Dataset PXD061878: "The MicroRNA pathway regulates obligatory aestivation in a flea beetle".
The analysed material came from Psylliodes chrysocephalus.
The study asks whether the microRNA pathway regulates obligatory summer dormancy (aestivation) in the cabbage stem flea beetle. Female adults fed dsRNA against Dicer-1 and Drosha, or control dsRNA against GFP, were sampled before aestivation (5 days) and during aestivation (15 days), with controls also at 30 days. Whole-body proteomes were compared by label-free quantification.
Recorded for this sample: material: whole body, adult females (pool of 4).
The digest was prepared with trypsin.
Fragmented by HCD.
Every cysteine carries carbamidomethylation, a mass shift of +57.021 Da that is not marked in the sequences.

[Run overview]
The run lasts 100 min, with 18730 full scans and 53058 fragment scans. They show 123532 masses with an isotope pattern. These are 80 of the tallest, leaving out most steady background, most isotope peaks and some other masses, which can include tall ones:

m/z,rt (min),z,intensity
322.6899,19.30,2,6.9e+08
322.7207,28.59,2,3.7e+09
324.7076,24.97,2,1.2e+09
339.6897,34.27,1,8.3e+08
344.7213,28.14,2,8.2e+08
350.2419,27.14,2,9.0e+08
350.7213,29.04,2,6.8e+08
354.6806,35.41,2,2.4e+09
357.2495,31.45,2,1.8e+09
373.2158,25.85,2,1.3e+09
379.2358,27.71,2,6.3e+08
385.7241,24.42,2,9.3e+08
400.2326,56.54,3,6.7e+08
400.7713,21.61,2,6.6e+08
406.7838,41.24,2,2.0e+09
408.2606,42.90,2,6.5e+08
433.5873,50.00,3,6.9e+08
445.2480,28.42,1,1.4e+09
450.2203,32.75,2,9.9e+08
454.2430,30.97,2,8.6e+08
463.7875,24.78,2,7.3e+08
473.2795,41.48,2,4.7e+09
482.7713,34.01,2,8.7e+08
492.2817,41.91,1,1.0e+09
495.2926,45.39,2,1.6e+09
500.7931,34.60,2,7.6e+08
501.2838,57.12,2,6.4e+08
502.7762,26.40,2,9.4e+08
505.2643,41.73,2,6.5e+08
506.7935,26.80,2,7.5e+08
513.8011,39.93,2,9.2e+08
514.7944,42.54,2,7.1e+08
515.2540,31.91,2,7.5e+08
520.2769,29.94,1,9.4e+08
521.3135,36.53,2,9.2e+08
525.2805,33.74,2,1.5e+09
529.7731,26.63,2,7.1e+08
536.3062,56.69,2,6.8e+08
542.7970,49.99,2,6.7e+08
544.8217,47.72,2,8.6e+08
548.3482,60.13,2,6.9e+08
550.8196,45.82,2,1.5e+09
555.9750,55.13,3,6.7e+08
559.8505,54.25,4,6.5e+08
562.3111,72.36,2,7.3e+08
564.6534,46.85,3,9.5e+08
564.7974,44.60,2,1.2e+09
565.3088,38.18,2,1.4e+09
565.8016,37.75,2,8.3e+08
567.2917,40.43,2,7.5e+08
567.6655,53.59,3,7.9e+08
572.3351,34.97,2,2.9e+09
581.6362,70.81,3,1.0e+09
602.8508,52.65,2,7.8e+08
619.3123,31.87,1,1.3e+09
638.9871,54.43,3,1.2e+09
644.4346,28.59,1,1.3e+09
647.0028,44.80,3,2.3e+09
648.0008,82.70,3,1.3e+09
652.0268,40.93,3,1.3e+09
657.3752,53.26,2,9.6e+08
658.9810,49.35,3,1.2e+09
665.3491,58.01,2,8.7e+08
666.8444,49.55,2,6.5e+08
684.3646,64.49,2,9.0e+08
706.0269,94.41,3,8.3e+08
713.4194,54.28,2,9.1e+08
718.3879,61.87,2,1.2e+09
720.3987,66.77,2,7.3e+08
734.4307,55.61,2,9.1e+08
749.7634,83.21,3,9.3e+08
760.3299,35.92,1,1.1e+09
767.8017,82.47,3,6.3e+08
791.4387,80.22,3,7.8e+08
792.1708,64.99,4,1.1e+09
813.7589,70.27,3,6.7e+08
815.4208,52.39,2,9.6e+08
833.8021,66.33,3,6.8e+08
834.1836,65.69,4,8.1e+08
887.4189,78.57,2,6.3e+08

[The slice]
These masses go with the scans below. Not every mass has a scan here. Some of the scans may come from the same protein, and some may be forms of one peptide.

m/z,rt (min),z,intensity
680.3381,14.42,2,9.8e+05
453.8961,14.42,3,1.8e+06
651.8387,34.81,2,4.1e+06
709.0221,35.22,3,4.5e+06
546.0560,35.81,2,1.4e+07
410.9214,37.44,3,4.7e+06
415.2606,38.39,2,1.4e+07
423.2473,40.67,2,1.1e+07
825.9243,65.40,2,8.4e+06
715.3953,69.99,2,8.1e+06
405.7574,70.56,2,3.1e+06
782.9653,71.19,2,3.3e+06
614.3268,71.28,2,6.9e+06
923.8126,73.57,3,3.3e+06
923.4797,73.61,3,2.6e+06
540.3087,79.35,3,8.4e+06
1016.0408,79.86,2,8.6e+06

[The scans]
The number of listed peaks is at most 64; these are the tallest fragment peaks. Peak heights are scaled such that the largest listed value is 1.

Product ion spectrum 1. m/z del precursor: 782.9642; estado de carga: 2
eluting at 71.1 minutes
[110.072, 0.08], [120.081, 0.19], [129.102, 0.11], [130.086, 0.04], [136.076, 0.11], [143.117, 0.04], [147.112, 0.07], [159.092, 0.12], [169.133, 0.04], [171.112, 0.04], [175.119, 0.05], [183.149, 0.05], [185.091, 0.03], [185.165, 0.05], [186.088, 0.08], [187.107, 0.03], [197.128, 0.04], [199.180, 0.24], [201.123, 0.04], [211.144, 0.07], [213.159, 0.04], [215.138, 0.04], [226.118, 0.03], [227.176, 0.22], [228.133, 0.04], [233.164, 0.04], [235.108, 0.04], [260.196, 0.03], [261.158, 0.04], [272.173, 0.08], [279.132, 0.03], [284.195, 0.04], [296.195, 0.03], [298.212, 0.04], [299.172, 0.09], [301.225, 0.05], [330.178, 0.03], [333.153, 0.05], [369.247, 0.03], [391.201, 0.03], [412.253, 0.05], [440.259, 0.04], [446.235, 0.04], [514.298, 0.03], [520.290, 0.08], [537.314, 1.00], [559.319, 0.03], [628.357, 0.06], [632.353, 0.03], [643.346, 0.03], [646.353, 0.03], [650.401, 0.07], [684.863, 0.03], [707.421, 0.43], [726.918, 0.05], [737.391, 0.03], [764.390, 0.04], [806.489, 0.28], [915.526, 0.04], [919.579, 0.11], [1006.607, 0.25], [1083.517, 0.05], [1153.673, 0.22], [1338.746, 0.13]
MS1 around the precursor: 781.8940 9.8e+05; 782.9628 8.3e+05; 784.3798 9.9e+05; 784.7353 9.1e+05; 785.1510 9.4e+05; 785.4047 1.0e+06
Annotated peaks: 175.119 -> y1; 272.173 -> y2; 440.259 -> y4; 537.314 -> y5; 650.401 -> y6; 707.421 -> y7; 806.489 -> y8; 919.579 -> y9; 1006.607 -> y10; 1153.673 -> y11; 1338.746 -> y13; 227.176 -> b2; 284.195 -> b3; 412.253 -> b4; 559.319 -> b5; 646.353 -> b6; 915.526 -> b9; 520.290 -> y5-NH3; 632.353 -> y12-H2O++; 628.357 -> b6-H2O; 199.180 -> a2; 143.117 -> internal-LG-CO; 171.112 -> internal-LG; 183.149 -> internal-IP-CO; 185.165 -> internal-LV-CO; 186.088 -> internal-GQ; 201.123 -> internal-SL; 211.144 -> internal-IP; 213.159 -> internal-LV; 235.108 -> internal-FS; 299.172 -> internal-LGQ; 333.153 -> internal-GQF; 120.081 -> imm(F)
Match: LLGQFSLVGIPPAPR (99%)

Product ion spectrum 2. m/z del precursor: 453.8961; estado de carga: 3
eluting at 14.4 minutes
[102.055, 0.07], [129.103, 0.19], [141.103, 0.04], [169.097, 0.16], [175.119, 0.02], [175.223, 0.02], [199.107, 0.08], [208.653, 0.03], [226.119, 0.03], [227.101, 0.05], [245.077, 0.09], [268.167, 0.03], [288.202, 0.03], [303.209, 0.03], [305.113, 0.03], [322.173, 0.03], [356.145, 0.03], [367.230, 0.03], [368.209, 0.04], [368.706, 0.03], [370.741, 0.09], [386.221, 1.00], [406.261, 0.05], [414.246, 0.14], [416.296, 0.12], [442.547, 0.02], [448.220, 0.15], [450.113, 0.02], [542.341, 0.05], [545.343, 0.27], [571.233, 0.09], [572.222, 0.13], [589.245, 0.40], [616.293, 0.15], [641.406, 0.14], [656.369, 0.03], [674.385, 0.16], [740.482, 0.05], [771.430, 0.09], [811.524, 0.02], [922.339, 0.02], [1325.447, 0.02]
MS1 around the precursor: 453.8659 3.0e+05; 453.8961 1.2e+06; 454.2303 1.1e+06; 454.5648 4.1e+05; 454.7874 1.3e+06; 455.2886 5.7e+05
Annotated peaks: 303.209 -> y2; 416.296 -> y3; 208.653 -> y3++; 545.343 -> y4; 674.385 -> y5; 771.430 -> y6; 386.221 -> y6++; 616.293 -> y10++; 589.245 -> b5; 129.103 -> y1-H2O; 656.369 -> y5-H2O; 226.119 -> b2-H2O; 227.101 -> b2-NH3; 356.145 -> b3-NH3; 571.233 -> b5-H2O; 572.222 -> b5-NH3; 448.220 -> prec-NH3+++; 245.077 -> internal-DE; 102.055 -> imm(E)
Match: KDETDPEEIRK (99%)

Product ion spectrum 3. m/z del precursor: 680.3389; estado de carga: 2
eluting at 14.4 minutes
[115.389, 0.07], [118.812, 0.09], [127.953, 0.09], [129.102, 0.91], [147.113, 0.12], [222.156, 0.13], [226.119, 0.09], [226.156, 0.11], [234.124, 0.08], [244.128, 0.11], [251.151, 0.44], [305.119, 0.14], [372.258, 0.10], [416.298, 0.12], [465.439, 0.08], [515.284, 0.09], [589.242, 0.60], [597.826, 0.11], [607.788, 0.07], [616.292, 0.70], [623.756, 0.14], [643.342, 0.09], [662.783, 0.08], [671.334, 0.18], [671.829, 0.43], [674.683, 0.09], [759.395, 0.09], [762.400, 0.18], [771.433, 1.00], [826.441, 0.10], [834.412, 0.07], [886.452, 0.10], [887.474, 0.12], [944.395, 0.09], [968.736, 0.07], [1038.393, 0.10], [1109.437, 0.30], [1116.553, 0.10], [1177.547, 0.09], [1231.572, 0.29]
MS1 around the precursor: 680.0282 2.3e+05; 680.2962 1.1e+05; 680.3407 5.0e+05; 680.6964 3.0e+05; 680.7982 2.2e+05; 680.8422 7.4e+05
The same neutral mass as scan 2, in a different charge state and at about the same time. The peaks in common include scan 2's b5, y3, y6 and y10++.
Annotated peaks: 147.113 -> y1; 416.298 -> y3; 771.433 -> y6; 886.452 -> y7; 1116.553 -> y9; 1231.572 -> y10; 616.292 -> y10++; 244.128 -> b2; 589.242 -> b5; 944.395 -> b8; 129.102 -> y1-H2O; 607.788 -> y10-NH3++; 226.119 -> b2-H2O; 671.334 -> prec-H2O++; 671.829 -> prec-NH3++
Match: KDETDPEEIRK (99%)

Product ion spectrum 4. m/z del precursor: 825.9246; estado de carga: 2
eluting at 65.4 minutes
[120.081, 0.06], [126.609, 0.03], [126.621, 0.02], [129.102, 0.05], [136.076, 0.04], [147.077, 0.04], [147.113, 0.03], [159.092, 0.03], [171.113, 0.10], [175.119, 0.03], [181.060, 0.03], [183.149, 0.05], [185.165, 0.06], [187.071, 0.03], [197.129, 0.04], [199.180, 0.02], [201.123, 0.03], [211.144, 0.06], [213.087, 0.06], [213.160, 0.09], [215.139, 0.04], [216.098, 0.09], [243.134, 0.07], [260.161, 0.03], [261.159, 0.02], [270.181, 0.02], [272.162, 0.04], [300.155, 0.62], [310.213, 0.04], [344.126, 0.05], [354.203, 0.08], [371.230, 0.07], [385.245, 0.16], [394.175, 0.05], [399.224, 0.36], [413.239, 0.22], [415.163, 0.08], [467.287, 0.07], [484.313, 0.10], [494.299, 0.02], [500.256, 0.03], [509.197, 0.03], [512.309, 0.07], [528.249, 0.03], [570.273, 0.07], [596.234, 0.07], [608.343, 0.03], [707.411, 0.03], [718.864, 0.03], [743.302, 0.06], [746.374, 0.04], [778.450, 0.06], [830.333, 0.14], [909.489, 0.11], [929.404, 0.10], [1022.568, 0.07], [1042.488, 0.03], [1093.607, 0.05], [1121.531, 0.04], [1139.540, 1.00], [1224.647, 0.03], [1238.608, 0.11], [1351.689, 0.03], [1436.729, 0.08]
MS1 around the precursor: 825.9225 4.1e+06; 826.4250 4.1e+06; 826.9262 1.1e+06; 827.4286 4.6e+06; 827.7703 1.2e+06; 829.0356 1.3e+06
Annotated peaks: 147.113 -> y1; 394.175 -> y3; 509.197 -> y4; 596.234 -> y5; 743.302 -> y6; 830.333 -> y7; 929.404 -> y8; 1042.488 -> y9; 1139.540 -> y10; 570.273 -> y10++; 1238.608 -> y11; 1351.689 -> y12; 171.113 -> b2; 300.155 -> b3; 413.239 -> b4; 512.309 -> b5; 129.102 -> y1-H2O; 1121.531 -> y10-H2O; 494.299 -> b5-H2O; 272.162 -> a3; 385.245 -> a4; 484.313 -> a5; 183.149 -> internal-PI-CO; 185.165 -> internal-IV-CO; 187.071 -> internal-GE; 197.129 -> internal-VP; 211.144 -> internal-PI; 213.160 -> internal-IV; 215.139 -> internal-EI-CO; 243.134 -> internal-EI; 310.213 -> internal-IVP; 399.224 -> internal-GEIV; 120.081 -> imm(F)
Match: IGEIVPIVSFSDCSK (99%)
Likely interfering peptide: SQPDMAIMAVNTFVK, charge 2, m/z 826.41; its peaks: 216.098 -> b2; 608.343 -> y5; 707.411 -> y6; 778.450 -> y7; 909.489 -> y8; 1022.568 -> y9; 1093.607 -> y10; 1224.647 -> y11; 1436.729 -> y13

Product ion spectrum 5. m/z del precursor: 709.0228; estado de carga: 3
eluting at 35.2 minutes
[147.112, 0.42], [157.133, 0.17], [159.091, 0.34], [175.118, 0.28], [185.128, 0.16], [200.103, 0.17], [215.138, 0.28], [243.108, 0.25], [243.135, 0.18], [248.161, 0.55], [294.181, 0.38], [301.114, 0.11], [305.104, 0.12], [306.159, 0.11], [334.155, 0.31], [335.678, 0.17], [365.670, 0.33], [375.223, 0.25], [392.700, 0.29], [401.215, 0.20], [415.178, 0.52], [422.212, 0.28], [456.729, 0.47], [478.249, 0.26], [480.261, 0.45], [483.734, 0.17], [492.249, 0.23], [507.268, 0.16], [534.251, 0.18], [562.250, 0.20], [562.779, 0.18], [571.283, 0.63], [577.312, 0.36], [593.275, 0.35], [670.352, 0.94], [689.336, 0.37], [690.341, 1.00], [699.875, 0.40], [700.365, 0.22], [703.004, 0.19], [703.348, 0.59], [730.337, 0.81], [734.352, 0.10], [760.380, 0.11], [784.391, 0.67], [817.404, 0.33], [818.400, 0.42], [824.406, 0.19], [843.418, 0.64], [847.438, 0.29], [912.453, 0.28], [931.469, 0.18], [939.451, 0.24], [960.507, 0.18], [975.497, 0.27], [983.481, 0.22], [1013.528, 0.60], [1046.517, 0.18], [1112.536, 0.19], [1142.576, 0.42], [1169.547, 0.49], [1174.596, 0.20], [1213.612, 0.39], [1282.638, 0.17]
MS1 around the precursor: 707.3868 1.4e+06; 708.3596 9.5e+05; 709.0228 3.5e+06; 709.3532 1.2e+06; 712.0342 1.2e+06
Annotated peaks: 147.112 -> y1; 248.161 -> y2; 478.249 -> y4; 593.275 -> y5; 730.337 -> y6; 365.670 -> y6++; 843.418 -> y7; 422.212 -> y7++; 1013.528 -> y9; 507.268 -> y9++; 1142.576 -> y10; 1213.612 -> y11; 571.283 -> b5; 670.352 -> b6; 335.678 -> b6++; 784.391 -> b7; 392.700 -> b7++; 912.453 -> b8; 456.729 -> b8++; 983.481 -> b9; 492.249 -> b9++; 1112.536 -> b10; 1169.547 -> b11; 1282.638 -> b12; 824.406 -> b15++; 939.451 -> b17++; 562.779 -> y10-H2O++; 483.734 -> b9-NH3++; 703.348 -> prec-NH3+++; 200.103 -> internal-QA; 243.108 -> internal-NQ
Match: DRVEAVNQAEGIIHDTETK (99%)

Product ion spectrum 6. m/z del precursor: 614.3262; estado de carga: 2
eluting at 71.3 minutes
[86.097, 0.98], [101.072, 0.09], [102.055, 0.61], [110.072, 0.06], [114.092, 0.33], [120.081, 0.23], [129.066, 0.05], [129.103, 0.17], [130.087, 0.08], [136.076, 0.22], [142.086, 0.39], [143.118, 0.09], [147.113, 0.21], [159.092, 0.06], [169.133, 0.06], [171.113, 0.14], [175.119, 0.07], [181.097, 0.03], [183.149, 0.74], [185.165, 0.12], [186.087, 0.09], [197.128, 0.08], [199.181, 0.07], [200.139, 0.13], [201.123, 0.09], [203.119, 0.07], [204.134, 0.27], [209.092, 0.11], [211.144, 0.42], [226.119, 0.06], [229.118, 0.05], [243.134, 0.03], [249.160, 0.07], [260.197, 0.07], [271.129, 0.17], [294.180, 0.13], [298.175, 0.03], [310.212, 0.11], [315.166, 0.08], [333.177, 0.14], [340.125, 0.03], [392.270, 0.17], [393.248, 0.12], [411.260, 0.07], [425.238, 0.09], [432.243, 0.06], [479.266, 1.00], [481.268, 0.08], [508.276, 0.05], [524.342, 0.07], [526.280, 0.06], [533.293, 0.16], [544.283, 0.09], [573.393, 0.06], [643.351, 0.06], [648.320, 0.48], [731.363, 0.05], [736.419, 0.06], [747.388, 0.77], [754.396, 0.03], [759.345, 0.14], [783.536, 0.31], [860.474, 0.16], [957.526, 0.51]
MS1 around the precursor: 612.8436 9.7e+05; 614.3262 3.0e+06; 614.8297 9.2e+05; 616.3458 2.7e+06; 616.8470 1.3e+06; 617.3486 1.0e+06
Annotated peaks: 147.113 -> y1; 204.134 -> y2; 333.177 -> y3; 432.243 -> y4; 533.293 -> y5; 648.320 -> y6; 747.388 -> y7; 860.474 -> y8; 957.526 -> y9; 479.266 -> y9++; 142.086 -> b1; 271.129 -> b2; 481.268 -> b4; 129.103 -> y1-H2O; 130.087 -> y1-NH3; 315.166 -> y3-H2O; 114.092 -> a1; 243.134 -> a2; 183.149 -> internal-PI-CO; 201.123 -> internal-TV; 211.144 -> internal-PI; 229.118 -> internal-VE; 310.212 -> internal-PIV; 425.238 -> internal-PIVD; 86.097 -> imm(L/I); 102.055 -> imm(E)
Match: [Acetyl]-VEPIVDTVEGK (99%)

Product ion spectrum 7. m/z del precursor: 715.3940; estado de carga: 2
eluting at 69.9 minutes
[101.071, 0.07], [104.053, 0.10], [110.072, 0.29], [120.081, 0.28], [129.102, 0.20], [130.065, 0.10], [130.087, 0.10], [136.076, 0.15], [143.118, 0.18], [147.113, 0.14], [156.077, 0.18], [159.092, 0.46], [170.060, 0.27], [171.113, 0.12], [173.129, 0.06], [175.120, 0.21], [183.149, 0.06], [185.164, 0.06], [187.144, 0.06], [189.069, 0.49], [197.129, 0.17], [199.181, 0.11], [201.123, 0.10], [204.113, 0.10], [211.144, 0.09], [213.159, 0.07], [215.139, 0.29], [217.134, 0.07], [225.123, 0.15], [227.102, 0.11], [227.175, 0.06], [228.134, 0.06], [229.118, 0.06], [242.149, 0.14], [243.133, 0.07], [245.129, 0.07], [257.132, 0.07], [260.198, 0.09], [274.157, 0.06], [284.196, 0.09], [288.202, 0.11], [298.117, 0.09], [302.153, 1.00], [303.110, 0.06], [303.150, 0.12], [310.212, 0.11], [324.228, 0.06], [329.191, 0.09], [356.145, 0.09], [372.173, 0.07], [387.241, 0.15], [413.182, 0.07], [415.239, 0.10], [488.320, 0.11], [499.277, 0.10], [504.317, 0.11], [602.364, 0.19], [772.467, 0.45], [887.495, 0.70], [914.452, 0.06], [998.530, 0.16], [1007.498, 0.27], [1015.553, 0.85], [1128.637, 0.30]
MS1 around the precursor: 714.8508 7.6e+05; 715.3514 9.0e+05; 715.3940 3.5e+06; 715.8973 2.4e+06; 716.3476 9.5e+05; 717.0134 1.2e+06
Annotated peaks: 175.120 -> y1; 288.202 -> y2; 488.320 -> y4; 602.364 -> y5; 772.467 -> y7; 887.495 -> y8; 1015.553 -> y9; 1128.637 -> y10; 189.069 -> b2; 302.153 -> b3; 415.239 -> b4; 998.530 -> y9-NH3; 499.277 -> y9-H2O++; 274.157 -> a3; 387.241 -> a4; 143.118 -> internal-GL-CO; 171.113 -> internal-GL; 173.129 -> internal-SL-CO; 199.181 -> internal-LL-CO; 201.123 -> internal-SL; 227.175 -> internal-LL; 228.134 -> internal-LN; 242.149 -> internal-LQ; 284.196 -> internal-GLL; 101.071 -> imm(Q); 104.053 -> imm(M)
Match: MGLLQDGLNSLIR (99%)

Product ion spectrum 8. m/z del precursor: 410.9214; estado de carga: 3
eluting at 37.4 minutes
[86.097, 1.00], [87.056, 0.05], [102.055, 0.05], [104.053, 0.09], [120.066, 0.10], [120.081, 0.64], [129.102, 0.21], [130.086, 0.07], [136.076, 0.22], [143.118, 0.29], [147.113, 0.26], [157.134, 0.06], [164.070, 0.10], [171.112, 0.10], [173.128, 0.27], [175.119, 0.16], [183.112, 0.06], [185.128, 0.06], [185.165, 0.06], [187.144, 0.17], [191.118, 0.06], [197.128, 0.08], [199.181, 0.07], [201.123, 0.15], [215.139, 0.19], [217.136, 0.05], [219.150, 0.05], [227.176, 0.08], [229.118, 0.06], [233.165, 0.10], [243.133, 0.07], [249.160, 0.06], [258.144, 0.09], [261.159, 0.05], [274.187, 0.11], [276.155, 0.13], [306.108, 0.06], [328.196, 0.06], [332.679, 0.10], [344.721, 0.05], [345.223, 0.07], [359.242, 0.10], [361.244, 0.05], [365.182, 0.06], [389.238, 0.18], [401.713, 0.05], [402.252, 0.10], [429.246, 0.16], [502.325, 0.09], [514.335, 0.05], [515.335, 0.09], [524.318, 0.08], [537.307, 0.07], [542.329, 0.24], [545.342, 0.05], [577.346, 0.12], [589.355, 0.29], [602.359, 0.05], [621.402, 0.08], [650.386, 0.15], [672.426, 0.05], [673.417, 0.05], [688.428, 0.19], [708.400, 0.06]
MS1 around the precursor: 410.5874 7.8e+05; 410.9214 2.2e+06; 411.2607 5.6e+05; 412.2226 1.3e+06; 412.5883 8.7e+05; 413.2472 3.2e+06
Annotated peaks: 147.113 -> y1; 276.155 -> y2; 389.238 -> y3; 502.325 -> y4; 589.355 -> y5; 688.428 -> y6; 344.721 -> y6++; 328.196 -> b4; 429.246 -> b5; 542.329 -> b6; 129.102 -> y1-H2O; 130.086 -> y1-NH3; 258.144 -> y2-H2O; 120.081 -> b3-H2O++; 524.318 -> b6-H2O; 514.335 -> a6; 173.128 -> internal-SL-CO; 183.112 -> internal-SL-H2O; 187.144 -> internal-TI-CO; 197.128 -> internal-TI-H2O; 199.181 -> internal-LL-CO; 201.123 -> internal-SL; 215.139 -> internal-TI; 227.176 -> internal-LL; 243.133 -> internal-LE; 86.097 -> imm(L/I); 102.055 -> imm(E); 345.223 -> y6++ M+1; 515.335 -> a6 M+1
Match: KGAATIVSLLEK picked at isotope +1 (99%)

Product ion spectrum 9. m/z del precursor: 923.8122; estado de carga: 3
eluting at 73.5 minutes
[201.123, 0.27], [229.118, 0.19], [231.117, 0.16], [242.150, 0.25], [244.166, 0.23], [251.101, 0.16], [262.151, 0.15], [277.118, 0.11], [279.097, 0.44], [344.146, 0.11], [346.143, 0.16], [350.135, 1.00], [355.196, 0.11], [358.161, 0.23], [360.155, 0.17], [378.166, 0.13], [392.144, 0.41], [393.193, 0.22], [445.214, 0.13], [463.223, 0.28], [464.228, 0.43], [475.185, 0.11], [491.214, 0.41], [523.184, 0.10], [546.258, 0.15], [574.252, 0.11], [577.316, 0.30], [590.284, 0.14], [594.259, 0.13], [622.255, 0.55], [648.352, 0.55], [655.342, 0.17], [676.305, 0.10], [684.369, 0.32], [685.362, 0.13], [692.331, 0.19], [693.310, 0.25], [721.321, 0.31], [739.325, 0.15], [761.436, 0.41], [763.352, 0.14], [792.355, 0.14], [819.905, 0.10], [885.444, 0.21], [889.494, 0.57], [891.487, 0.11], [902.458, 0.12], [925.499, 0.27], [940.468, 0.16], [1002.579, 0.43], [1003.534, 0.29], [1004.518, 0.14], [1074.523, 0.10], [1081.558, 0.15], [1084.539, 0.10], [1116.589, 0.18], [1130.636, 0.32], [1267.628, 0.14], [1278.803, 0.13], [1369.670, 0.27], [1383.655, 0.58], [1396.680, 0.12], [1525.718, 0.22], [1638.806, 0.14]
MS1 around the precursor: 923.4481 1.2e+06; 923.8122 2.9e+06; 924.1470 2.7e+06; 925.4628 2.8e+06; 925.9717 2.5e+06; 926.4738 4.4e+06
Annotated peaks: 262.151 -> y2; 393.193 -> y3; 464.228 -> y4; 577.316 -> y5; 648.352 -> y6; 761.436 -> y7; 889.494 -> y8; 1002.579 -> y9; 1130.636 -> y10; 229.118 -> b2; 358.161 -> b3; 684.369 -> b6; 1081.558 -> b10; 1267.628 -> b12; 1396.680 -> b13; 1525.718 -> b14; 763.352 -> b14++; 1638.806 -> b15; 819.905 -> b15++; 940.468 -> b17++; 1004.518 -> b18++; 201.123 -> a2
Match: DIEVARPQTAGEEELQLQLALAMSR picked at isotope +1 (99%)

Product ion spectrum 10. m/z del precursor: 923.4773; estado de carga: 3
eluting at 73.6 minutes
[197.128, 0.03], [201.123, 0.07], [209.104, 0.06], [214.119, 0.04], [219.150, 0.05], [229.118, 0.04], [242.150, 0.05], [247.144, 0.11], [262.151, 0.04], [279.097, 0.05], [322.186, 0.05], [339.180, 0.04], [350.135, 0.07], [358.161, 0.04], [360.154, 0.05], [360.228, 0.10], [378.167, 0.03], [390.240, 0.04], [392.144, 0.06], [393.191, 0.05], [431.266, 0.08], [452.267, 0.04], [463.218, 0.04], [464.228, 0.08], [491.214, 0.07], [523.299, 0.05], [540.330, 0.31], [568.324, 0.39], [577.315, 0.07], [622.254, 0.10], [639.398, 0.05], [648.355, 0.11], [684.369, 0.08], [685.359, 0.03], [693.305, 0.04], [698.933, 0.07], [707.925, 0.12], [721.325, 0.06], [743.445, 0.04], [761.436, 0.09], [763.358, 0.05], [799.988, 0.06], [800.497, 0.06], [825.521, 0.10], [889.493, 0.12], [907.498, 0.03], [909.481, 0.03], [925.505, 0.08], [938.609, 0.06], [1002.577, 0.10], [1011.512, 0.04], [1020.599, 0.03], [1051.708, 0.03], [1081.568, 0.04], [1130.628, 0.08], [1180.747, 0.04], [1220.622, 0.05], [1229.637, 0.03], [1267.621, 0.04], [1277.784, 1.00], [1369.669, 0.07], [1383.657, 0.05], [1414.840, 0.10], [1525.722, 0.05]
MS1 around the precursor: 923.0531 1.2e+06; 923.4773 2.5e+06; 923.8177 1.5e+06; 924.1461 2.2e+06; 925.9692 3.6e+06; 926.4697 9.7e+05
Annotated peaks: 262.151 -> y2; 393.191 -> y3; 464.228 -> y4; 577.315 -> y5; 648.355 -> y6; 761.436 -> y7; 889.493 -> y8; 1002.577 -> y9; 1130.628 -> y10; 229.118 -> b2; 358.161 -> b3; 684.369 -> b6; 909.481 -> b8; 1081.568 -> b10; 1267.621 -> b12; 1525.722 -> b14; 763.358 -> b14++; 201.123 -> a2
Match: DIEVARPQTAGEEELQLQLALAMSR (99%)

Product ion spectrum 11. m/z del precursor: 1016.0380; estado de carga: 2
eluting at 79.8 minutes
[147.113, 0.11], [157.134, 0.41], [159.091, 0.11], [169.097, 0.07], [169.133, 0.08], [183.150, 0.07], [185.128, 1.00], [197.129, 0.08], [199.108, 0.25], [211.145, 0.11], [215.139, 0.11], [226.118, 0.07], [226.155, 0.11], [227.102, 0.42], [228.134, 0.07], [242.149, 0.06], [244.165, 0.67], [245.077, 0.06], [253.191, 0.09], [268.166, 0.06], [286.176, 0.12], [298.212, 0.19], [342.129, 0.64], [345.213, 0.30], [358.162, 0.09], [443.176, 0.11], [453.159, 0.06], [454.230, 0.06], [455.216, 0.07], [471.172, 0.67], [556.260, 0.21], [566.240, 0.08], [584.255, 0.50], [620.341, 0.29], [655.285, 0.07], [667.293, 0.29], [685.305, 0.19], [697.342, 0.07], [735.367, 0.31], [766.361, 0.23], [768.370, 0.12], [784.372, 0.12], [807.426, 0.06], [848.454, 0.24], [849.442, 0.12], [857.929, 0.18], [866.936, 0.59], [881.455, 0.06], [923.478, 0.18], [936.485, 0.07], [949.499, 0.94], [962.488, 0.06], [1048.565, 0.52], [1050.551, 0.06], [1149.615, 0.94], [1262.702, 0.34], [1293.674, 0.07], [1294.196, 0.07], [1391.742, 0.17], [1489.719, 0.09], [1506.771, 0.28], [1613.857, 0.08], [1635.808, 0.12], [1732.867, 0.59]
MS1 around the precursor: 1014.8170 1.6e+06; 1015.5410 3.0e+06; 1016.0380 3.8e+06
Annotated peaks: 147.113 -> y1; 244.165 -> y2; 345.213 -> y3; 620.341 -> y5; 735.367 -> y6; 848.454 -> y7; 949.499 -> y8; 1048.565 -> y9; 1149.615 -> y10; 1262.702 -> y11; 1391.742 -> y12; 1506.771 -> y13; 1635.808 -> y14; 1732.867 -> y15; 866.936 -> y15++; 923.478 -> y16++; 185.128 -> b2; 298.212 -> b3; 768.370 -> b7; 881.455 -> b8; 226.155 -> y2-H2O; 857.929 -> y15-H2O++; 157.134 -> a2; 183.150 -> internal-LP-CO; 197.129 -> internal-LT-H2O; 199.108 -> internal-TP; 211.145 -> internal-LP; 215.139 -> internal-LT; 227.102 -> internal-PE; 245.077 -> internal-ED; 342.129 -> internal-PED; 358.162 -> internal-DEL; 455.216 -> internal-LPED; 471.172 -> internal-PEDE; 584.255 -> internal-PEDEL; 685.305 -> internal-PEDELT
Match: ALLPEDELTVTIDQFTPK picked at isotope +1 (99%)

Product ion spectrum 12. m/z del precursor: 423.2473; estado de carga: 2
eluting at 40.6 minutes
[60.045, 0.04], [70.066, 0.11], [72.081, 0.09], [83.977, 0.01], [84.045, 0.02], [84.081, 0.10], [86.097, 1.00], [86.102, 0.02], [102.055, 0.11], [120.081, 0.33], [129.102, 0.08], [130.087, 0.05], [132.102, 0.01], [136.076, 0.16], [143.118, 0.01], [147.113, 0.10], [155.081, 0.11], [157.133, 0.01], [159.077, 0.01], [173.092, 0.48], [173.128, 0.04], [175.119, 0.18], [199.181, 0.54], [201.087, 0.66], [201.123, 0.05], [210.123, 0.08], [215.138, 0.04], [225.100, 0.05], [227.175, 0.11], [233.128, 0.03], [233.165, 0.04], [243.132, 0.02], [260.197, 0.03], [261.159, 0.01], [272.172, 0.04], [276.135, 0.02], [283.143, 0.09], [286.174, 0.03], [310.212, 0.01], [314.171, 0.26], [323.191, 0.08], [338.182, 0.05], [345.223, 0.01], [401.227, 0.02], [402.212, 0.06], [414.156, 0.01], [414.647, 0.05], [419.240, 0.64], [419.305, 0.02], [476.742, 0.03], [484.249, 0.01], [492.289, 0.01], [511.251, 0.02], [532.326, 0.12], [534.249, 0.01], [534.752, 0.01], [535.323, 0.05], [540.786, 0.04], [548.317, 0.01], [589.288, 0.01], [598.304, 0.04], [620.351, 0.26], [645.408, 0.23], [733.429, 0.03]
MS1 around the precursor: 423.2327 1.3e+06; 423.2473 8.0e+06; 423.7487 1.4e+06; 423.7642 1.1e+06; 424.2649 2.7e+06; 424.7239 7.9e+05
Annotated peaks: 175.119 -> y1; 419.240 -> y3; 532.326 -> y4; 645.408 -> y5; 201.087 -> b2; 314.171 -> b3; 401.227 -> y3-H2O; 402.212 -> y3-NH3; 173.092 -> a2; 286.174 -> a3; 199.181 -> internal-LI-CO; 215.138 -> internal-EL-CO; 227.175 -> internal-LI; 243.132 -> internal-EL; 70.066 -> imm(P); 84.045 -> imm(E-H2O); 86.097 -> imm(L/I); 102.055 -> imm(E); 120.081 -> imm(F)
Match: AELIPFR (90%)

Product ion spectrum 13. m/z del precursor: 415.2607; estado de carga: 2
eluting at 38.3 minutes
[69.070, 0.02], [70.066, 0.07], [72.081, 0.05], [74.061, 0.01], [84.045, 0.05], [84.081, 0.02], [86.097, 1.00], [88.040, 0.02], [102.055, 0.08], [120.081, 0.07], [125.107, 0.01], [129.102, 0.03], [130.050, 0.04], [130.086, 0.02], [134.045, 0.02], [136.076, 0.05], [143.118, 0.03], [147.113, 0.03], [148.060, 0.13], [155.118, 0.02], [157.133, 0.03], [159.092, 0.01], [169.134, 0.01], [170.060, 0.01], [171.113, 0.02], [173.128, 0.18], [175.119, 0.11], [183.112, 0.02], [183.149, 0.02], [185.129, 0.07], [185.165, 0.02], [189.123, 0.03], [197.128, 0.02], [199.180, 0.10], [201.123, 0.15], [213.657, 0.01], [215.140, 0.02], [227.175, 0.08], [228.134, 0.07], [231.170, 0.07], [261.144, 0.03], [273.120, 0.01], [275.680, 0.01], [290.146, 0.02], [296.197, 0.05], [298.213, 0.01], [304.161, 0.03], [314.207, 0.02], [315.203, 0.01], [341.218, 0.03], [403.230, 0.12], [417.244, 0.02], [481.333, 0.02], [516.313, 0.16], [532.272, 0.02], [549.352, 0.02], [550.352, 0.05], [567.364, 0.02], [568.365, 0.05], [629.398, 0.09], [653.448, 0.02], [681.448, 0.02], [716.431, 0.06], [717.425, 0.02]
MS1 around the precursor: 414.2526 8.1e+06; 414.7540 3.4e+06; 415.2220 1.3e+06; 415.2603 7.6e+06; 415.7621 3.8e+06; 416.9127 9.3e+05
Annotated peaks: 175.119 -> y1; 290.146 -> y2; 403.230 -> y3; 516.313 -> y4; 629.398 -> y5; 315.203 -> y5++; 716.431 -> y6; 201.123 -> b2; 314.207 -> b3; 273.120 -> y2-NH3; 183.112 -> b2-H2O; 296.197 -> b3-H2O; 173.128 -> a2; 199.180 -> internal-IL-CO; 227.175 -> internal-IL; 86.097 -> imm(L/I); 88.040 -> imm(D)
Match: LSILIDR (90%)

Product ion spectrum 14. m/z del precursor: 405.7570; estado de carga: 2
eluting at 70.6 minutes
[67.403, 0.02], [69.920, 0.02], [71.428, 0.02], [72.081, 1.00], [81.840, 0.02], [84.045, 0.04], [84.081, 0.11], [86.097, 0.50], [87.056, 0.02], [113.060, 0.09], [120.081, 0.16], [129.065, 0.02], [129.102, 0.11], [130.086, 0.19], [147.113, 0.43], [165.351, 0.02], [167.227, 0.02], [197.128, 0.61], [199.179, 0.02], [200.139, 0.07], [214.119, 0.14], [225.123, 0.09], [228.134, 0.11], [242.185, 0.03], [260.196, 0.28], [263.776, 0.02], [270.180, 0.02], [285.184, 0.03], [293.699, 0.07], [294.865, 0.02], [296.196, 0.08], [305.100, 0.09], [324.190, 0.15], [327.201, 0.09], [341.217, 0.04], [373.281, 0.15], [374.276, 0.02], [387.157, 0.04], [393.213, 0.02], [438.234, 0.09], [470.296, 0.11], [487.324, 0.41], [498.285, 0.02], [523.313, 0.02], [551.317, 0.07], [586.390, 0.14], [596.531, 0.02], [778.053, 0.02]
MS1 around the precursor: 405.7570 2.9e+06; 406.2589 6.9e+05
Annotated peaks: 147.113 -> y1; 260.196 -> y2; 373.281 -> y3; 487.324 -> y4; 586.390 -> y5; 293.699 -> y5++; 225.123 -> b2; 324.190 -> b3; 438.234 -> b4; 551.317 -> b5; 129.102 -> y1-H2O; 130.086 -> y1-NH3; 242.185 -> y2-H2O; 470.296 -> y4-NH3; 285.184 -> y5-NH3++; 84.045 -> a1; 197.128 -> a2; 296.196 -> a3; 200.139 -> internal-NL-CO; 214.119 -> internal-VN; 228.134 -> internal-NL; 327.201 -> internal-LVN; 341.217 -> internal-NLL; 72.081 -> imm(V); 84.081 -> imm(K-NH3); 86.097 -> imm(L/I); 87.056 -> imm(N)
Match: [Gln->pyro-Glu]-QLVNLLK (75%); [Gln->pyro-Glu]-QLVNILK (10%)
The I/L forms fit the peaks equally well.

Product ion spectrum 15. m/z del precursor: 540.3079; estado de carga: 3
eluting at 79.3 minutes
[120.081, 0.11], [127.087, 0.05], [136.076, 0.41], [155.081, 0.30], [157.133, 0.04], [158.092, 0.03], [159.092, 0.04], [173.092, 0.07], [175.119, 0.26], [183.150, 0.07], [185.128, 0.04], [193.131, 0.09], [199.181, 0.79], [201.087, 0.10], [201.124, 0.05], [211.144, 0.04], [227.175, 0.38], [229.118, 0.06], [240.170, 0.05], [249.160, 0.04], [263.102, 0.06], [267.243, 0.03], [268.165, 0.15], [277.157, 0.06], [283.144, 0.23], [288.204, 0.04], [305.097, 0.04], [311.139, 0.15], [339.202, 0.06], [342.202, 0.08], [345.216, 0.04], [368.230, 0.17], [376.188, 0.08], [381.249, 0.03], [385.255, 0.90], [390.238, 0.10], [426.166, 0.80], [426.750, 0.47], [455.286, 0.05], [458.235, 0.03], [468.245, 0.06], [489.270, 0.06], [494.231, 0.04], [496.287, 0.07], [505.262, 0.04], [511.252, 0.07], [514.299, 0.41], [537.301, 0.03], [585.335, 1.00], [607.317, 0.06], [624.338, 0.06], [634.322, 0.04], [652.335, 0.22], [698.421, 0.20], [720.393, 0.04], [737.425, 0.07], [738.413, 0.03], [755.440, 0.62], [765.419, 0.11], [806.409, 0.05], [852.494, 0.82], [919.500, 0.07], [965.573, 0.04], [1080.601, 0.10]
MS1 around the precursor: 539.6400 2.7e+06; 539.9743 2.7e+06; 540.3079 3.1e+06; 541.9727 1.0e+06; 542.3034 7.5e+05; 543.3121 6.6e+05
Annotated peaks: nothing assigned
Match: no peptide assigned

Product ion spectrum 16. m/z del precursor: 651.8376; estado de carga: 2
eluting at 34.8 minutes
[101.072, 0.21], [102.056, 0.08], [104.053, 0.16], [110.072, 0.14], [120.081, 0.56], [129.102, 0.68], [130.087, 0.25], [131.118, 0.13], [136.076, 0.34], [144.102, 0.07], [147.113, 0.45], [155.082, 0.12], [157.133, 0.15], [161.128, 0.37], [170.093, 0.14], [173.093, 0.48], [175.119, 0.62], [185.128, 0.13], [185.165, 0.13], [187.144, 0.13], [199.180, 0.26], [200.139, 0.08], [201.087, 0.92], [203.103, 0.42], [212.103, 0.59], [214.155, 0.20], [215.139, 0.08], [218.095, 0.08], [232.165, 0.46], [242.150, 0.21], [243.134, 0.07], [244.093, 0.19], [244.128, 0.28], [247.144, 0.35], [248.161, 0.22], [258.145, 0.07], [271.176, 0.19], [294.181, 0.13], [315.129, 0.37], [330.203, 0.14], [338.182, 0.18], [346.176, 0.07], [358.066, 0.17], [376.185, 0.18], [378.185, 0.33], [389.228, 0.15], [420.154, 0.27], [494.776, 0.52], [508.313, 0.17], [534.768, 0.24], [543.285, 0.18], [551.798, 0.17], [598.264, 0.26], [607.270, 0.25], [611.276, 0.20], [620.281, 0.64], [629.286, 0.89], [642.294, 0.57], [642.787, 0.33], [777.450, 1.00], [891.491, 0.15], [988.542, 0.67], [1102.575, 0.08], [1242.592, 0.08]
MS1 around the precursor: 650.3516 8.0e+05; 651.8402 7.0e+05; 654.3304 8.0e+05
Annotated peaks: 147.113 -> y1; 248.161 -> y2; 508.313 -> y4; 777.450 -> y7; 389.228 -> y7++; 891.491 -> y8; 988.542 -> y9; 494.776 -> y9++; 551.798 -> y10++; 201.087 -> b2; 315.129 -> b3; 129.102 -> y1-H2O; 130.087 -> y1-NH3; 543.285 -> y10-NH3++; 173.093 -> a2; 102.056 -> imm(E); 120.081 -> imm(F)
Match: AENPNPTAFITK (99%)

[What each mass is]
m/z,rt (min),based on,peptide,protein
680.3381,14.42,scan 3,KDETDPEEIRK,Heat shock 70 kDa protein cognate 5 (A0A9P0G7L8)
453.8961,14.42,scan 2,KDETDPEEIRK,Heat shock 70 kDa protein cognate 5 (A0A9P0G7L8)
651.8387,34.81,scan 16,AENPNPTAFITK,Carboxylic ester hydrolase (A0A9P0CVE0)
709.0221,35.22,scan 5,DRVEAVNQAEGIIHDTETK,Heat shock 70 kDa protein cognate 5 (A0A9P0G7L8)
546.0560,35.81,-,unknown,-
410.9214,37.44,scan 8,KGAATIVSLLEK picked at isotope +1,nucleoside diphosphate phosphatase (A0A9P0CRR2)
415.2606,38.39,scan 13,LSILIDR,Phosphatidylinositol-3-phosphatase SAC1 (A0A9P0CW51)
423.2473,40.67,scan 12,AELIPFR,Phosphatidylinositol-3-phosphatase SAC1 (A0A9P0CW51)
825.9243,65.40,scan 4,IGEIVPIVSFSDCSK,nucleoside diphosphate phosphatase (A0A9P0CRR2)
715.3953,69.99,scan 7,MGLLQDGLNSLIR,Phosphatidylinositol-3-phosphatase SAC1 (A0A9P0CW51)
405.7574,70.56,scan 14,[Gln->pyro-Glu]-QLVNLLK (I or L uncertain),ENTH domain-containing protein (A0A9P0GJ75)
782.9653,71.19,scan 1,LLGQFSLVGIPPAPR,Heat shock 70 kDa protein cognate 5 (A0A9P0G7L8)
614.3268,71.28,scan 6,[Acetyl]-VEPIVDTVEGK,Carboxylic ester hydrolase (A0A9P0CVE0)
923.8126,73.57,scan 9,DIEVARPQTAGEEELQLQLALAMSR picked at isotope +1,ENTH domain-containing protein (A0A9P0GJ75)
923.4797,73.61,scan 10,DIEVARPQTAGEEELQLQLALAMSR,ENTH domain-containing protein (A0A9P0GJ75)
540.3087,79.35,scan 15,unknown,-
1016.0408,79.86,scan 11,ALLPEDELTVTIDQFTPK picked at isotope +1,Carboxylic ester hydrolase (A0A9P0CVE0)

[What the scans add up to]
- Scans 1, 2, 3 and 5: 3 peptides of Heat shock 70 kDa protein cognate 5 (PSYICH_LOCUS1423, A0A9P0G7L8). These scans cover residues 505-519, 583-601 and 631-641 of its 700 residues.
- Scans 4 and 8: 2 peptides of nucleoside diphosphate phosphatase (PSYICH_LOCUS5833, A0A9P0CRR2). These scans cover residues 133-144 and 339-353 of its 472 residues.
- Scans 6, 11 and 16: 3 peptides of Carboxylic ester hydrolase (PSYICH_LOCUS9903, A0A9P0CVE0). These scans cover residues 2-12, 282-293 and 323-340 of its 524 residues.
- Scans 7, 12 and 13: 3 peptides of Phosphatidylinositol-3-phosphatase SAC1 (PSYICH_LOCUS11189, A0A9P0CW51). These scans cover residues 100-106, 357-363 and 473-485 of its 583 residues.
- Scans 9, 10 and 14: 2 peptides of ENTH domain-containing protein (PSYICH_LOCUS13165, A0A9P0GJ75). These scans cover residues 150-156 and 214-238 of its 569 residues.